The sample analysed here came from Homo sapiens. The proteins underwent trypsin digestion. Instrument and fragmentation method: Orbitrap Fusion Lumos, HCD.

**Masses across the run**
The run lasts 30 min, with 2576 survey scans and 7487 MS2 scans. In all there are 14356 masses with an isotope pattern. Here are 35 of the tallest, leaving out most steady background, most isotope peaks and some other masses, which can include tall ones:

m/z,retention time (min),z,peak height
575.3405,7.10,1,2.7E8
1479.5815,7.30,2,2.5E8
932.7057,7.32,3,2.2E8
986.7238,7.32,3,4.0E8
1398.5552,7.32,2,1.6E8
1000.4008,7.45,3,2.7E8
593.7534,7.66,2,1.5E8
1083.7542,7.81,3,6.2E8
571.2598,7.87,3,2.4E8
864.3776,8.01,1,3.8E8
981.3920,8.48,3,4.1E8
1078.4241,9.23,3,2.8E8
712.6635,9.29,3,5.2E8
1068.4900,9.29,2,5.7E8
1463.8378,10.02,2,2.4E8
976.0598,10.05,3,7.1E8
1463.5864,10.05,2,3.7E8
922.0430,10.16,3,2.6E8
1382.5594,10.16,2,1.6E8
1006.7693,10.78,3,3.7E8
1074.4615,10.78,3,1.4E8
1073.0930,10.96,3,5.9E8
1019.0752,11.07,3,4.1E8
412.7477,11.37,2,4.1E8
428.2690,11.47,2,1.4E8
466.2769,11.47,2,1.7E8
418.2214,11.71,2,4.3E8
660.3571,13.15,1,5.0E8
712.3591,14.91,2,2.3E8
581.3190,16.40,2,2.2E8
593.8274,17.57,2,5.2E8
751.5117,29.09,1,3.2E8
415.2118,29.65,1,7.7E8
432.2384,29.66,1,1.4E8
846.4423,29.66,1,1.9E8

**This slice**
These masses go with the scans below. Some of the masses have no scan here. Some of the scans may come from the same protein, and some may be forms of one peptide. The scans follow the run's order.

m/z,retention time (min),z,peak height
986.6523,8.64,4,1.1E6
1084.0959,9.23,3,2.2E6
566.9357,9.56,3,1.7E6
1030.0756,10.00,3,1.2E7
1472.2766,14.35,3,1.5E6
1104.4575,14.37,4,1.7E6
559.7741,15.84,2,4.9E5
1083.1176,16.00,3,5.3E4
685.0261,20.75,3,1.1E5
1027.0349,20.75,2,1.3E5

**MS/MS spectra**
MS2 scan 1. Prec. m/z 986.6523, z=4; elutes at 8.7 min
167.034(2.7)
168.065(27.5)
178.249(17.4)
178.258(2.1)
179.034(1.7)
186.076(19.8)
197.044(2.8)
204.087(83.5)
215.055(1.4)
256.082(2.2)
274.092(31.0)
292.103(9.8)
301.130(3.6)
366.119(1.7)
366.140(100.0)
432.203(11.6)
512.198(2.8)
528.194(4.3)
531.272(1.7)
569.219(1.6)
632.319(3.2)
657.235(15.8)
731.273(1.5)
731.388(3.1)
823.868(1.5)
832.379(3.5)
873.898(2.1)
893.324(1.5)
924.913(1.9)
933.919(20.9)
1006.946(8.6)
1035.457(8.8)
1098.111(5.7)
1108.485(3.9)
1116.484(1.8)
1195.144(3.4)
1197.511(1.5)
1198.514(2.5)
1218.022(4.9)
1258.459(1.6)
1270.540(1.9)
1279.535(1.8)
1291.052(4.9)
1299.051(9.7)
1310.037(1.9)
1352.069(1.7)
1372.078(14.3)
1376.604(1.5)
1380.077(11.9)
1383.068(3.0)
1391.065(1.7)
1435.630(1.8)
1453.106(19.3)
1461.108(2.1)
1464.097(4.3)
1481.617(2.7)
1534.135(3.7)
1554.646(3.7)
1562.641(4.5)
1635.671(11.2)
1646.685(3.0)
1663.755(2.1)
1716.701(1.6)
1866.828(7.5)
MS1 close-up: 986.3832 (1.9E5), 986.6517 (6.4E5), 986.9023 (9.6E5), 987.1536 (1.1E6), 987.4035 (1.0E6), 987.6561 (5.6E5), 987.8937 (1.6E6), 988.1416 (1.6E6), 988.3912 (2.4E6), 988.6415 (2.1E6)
Possible peptides:
* HYTNSSQDVTVPC(cam)R with an N-glycan of about 2280 Da, composition not settled (0.90)
From: Immunoglobulin alpha-2 heavy chain (P0DOX2) (or a close relative)
Marked peaks: 366.140 = HexHexNAc oxonium | 204.087 = HexNAc oxonium | 168.065 = HexNAc-2H2O oxonium | 933.919 = Y1++ | 186.076 = HexNAc-H2O oxonium | 432.203 = y(3)+ | 1035.457 = Y2++ | 1006.946 = Y1+Fuc++ | 1866.828 = Y1+ | 528.194 = Hex2HexNAc oxonium | 1108.485 = Y2+Fuc++ | 301.130 = b(2)+ | 832.379 = Y0++ | 632.319 = y(5)+ | 731.388 = y(6)+ | 512.198 = HexHexNAcFuc oxonium | 1663.755 = Y0+ | 1116.484 = Y3++ | 531.272 = y(4)+ | 1197.511 = Y4++

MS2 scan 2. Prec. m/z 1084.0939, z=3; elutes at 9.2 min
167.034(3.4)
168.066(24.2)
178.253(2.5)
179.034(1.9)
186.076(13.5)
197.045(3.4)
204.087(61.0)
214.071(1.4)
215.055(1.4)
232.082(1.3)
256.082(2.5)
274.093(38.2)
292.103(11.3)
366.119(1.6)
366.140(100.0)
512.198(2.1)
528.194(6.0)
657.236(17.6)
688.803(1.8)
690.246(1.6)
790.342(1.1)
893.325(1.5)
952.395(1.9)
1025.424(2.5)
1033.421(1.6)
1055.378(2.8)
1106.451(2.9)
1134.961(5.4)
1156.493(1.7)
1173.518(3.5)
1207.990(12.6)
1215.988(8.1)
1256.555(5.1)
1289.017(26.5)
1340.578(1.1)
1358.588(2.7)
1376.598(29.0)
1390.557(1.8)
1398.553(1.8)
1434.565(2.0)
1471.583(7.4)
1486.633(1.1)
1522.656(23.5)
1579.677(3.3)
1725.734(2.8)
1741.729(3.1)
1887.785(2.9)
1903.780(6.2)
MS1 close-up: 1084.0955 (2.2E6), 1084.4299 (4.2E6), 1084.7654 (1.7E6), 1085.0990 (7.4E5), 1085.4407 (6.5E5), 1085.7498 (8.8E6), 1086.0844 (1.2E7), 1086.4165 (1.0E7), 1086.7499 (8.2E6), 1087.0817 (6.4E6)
Possible peptides: unidentified

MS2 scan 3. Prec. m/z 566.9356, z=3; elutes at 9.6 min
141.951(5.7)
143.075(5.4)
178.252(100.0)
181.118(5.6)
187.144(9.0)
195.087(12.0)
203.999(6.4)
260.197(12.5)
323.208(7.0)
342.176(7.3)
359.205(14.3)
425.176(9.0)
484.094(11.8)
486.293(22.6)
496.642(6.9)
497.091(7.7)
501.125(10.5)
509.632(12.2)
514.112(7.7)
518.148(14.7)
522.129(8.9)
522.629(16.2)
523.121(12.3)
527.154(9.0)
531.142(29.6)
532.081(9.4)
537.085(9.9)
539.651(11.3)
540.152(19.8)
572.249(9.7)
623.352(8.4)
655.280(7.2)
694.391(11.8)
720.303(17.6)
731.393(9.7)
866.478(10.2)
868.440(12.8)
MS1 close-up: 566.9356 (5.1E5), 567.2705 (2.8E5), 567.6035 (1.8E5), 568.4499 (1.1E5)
Possible peptides:
* HGETFTC(cam)TAAHPELK (0.99)
From: Immunoglobulin alpha-2 heavy chain (P0DOX2) (or a close relative)
Marked peaks: 486.293 = y(4)+ | 720.303 = b(13)++ | 260.197 = y(2)+ | 195.087 = b(2)+ | 694.391 = y(6)+ | 866.478 = y(8)+ | 572.249 = b(5)+ | 425.176 = b(4)+ | 623.352 = y(5)+ | 655.280 = b(6)-H2O+

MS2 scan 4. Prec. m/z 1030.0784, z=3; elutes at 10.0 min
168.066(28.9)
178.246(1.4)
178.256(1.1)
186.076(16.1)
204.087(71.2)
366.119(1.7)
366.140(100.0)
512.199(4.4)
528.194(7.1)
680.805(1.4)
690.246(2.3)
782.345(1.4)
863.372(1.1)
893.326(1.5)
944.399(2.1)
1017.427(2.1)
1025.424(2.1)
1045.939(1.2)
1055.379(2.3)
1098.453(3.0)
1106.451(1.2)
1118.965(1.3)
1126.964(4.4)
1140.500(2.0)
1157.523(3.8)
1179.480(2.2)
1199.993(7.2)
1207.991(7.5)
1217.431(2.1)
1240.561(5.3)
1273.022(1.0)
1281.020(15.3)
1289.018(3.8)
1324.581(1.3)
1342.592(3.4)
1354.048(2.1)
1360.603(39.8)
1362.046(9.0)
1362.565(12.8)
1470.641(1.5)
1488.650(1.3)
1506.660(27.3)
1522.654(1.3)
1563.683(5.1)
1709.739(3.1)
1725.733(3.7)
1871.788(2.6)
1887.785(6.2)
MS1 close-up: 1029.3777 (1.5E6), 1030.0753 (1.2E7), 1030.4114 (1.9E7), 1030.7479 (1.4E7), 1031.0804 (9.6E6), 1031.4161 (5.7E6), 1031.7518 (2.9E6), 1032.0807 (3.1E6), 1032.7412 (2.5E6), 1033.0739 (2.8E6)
Possible peptides: none found

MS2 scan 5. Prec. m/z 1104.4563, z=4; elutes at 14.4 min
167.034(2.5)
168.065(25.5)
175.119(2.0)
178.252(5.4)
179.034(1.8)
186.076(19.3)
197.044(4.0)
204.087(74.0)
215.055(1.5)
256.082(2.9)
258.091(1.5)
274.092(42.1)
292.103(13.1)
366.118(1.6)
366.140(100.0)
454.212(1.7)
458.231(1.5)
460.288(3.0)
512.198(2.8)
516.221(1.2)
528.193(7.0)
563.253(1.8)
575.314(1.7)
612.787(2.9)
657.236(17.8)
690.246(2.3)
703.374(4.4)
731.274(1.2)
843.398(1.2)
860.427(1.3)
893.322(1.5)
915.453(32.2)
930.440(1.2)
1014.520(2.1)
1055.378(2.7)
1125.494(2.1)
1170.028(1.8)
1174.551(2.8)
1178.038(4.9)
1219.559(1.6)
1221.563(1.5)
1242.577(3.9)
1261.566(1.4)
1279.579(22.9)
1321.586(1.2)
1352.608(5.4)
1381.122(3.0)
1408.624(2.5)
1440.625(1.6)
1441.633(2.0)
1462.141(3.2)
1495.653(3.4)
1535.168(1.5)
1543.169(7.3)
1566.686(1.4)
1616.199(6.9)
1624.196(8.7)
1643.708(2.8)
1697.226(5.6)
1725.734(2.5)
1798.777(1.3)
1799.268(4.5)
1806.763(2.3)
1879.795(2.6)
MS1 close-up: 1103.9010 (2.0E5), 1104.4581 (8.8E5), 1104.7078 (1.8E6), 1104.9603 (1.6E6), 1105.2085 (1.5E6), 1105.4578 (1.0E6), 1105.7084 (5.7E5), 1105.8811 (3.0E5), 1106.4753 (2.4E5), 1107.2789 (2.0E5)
Possible peptides:
* GLTFQQN(HexNAc4Hex5Fuc1NeuAc1)ASSM(ox)C(cam)VPDQDTAIR (0.90)
From: Immunoglobulin heavy constant mu (IGHM, P01871) (or a close relative)
Marked peaks: 366.140 = HexHexNAc oxonium | 204.087 = HexNAc oxonium | 274.092 = NeuAc-H2O oxonium | 915.453 = y(8)+ | 168.065 = HexNAc-2H2O oxonium | 1279.579 = Y1++ | 186.076 = HexNAc-H2O oxonium | 657.236 = HexHexNAcNeuAc oxonium | 292.103 = NeuAc oxonium | 1624.196 = Y5++ | 1543.169 = Y4++ | 528.193 = Hex2HexNAc oxonium | 1352.608 = Y1+Fuc++ | 1178.038 = Y0++ | 703.374 = y(6)+ | 1495.653 = y(13)+ | 1462.141 = Y3++ | 460.288 = y(4)+ | 1381.122 = Y2++ | 512.198 = HexHexNAcFuc oxonium | 1174.551 = y(10)+ | 1408.624 = y(12)+ | 1014.520 = y(9)+ | 175.119 = y(1)+ | 1441.633 = b(13)+ 13C | 575.314 = y(5)+ | 1440.625 = b(13)+ | 458.231 = y(8)++ | 1566.686 = y(14)+ | 860.427 = b(8)+ | 1321.586 = y(11)+ | 843.398 = b(8)-NH3+ | 930.440 = b(9)-NH3+

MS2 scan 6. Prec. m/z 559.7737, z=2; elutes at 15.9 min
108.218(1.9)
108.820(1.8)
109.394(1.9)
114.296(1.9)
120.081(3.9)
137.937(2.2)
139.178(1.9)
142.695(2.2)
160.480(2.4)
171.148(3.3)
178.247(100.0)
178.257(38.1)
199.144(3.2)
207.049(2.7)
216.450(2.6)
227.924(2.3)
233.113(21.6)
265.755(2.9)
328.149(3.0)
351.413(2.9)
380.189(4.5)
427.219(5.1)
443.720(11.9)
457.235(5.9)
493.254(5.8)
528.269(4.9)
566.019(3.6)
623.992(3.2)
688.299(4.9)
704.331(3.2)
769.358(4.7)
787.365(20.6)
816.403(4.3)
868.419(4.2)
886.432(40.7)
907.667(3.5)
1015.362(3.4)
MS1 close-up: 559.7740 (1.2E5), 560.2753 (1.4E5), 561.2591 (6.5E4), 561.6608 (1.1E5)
Possible peptides:
* TPEVTC(cam)VVVD (0.99)
From: Immunoglobulin gamma-1 heavy chain (P0DOX5) (or a close relative)
Marked peaks: 886.432 = b(8)+ | 233.113 = y(2)+ | 787.365 = b(7)+ | 427.219 = b(4)+ | 528.269 = b(5)+ | 688.299 = b(6)+ | 769.358 = b(7)-H2O+ | 868.419 = b(8)-H2O+ | 328.149 = b(3)+

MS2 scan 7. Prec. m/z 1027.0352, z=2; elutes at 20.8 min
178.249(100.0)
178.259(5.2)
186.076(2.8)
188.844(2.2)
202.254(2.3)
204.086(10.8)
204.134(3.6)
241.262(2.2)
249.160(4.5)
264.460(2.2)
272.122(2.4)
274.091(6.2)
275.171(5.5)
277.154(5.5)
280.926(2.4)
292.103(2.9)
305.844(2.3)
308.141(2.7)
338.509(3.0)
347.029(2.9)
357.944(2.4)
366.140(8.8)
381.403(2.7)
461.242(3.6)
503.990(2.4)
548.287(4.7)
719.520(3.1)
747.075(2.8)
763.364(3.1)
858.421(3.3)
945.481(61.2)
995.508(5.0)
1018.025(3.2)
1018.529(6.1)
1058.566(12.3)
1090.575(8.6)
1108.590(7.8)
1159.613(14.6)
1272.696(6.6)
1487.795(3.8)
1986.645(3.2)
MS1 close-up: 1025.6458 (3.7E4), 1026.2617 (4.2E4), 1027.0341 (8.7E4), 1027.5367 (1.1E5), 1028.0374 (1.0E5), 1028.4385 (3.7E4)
Possible peptides:
* LYTTSSQLTLPATQC(cam)LAGK (0.99)
From: Immunoglobulin heavy constant alpha 1 (IGHA1, P01876)
Marked peaks: 945.481 = y(9)+ | 1159.613 = y(11)+ | 1058.566 = y(10)+ | 1090.575 = b(10)-H2O+ | 1108.590 = b(10)+ | 1272.696 = y(12)+ | 1018.529 = prec-NH3++ | 275.171 = y(3)+ | 277.154 = b(2)+ | 995.508 = b(9)+ | 548.287 = y(5)+ | 249.160 = a(2)+ | 1487.795 = y(14)+ | 461.242 = b(4)-H2O+ | 204.134 = y(2)+ | 1018.025 = prec-H2O++ | 763.364 = b(7)-H2O+

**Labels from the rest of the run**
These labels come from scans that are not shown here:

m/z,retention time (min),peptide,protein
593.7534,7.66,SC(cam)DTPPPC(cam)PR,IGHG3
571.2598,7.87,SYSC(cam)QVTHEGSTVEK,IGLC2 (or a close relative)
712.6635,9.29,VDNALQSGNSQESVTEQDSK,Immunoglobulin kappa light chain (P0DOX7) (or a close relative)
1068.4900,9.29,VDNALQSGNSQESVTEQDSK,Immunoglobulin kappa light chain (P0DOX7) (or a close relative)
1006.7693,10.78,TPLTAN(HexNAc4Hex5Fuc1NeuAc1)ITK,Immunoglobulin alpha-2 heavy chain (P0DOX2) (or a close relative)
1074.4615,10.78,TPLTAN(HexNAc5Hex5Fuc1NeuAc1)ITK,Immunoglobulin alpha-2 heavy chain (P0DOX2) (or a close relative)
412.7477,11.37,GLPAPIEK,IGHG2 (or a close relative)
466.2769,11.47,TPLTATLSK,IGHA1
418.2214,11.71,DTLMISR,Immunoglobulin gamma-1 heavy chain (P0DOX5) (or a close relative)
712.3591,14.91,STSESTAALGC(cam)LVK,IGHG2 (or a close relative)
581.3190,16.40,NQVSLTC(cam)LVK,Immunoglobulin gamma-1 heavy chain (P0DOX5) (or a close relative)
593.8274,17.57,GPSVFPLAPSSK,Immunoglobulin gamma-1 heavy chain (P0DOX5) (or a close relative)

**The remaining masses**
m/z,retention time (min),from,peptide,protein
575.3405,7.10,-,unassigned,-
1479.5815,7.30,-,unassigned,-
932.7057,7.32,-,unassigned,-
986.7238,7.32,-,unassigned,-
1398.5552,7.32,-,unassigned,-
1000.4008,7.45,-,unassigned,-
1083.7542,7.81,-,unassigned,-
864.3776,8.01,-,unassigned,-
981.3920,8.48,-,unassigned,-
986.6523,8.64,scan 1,"HYTNSSQDVTVPC(cam)R, glycosylated (about 2280 Da of glycan, composition uncertain)",Immunoglobulin alpha-2 heavy chain (P0DOX2) (or a close relative)
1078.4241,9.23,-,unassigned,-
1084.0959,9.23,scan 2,unassigned,-
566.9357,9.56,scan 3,HGETFTC(cam)TAAHPELK,Immunoglobulin alpha-2 heavy chain (P0DOX2) (or a close relative)
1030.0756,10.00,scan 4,unassigned,-
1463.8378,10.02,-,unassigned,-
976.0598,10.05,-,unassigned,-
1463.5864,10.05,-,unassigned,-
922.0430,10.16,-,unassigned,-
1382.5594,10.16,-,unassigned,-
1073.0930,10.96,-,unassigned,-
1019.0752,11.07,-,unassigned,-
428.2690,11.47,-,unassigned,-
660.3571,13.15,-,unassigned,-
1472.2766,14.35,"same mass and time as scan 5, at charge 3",GLTFQQN(HexNAc4Hex5Fuc1NeuAc1)ASSM(ox)C(cam)VPDQDTAIR,IGHM (or a close relative)
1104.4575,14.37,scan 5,GLTFQQN(HexNAc4Hex5Fuc1NeuAc1)ASSM(ox)C(cam)VPDQDTAIR,IGHM (or a close relative)
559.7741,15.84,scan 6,TPEVTC(cam)VVVD,Immunoglobulin gamma-1 heavy chain (P0DOX5) (or a close relative)
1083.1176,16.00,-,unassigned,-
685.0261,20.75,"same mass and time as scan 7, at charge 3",LYTTSSQLTLPATQC(cam)LAGK,IGHA1
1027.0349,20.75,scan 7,LYTTSSQLTLPATQC(cam)LAGK,IGHA1
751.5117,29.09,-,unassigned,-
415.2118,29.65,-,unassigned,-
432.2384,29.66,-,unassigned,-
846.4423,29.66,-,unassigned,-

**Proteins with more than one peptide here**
- Scans 1 and 3: 2 peptides of Immunoglobulin alpha-2 heavy chain (P0DOX2). These scans cover residues 204-217 and 300-314 of its 455 residues. Each could also come from a close relative.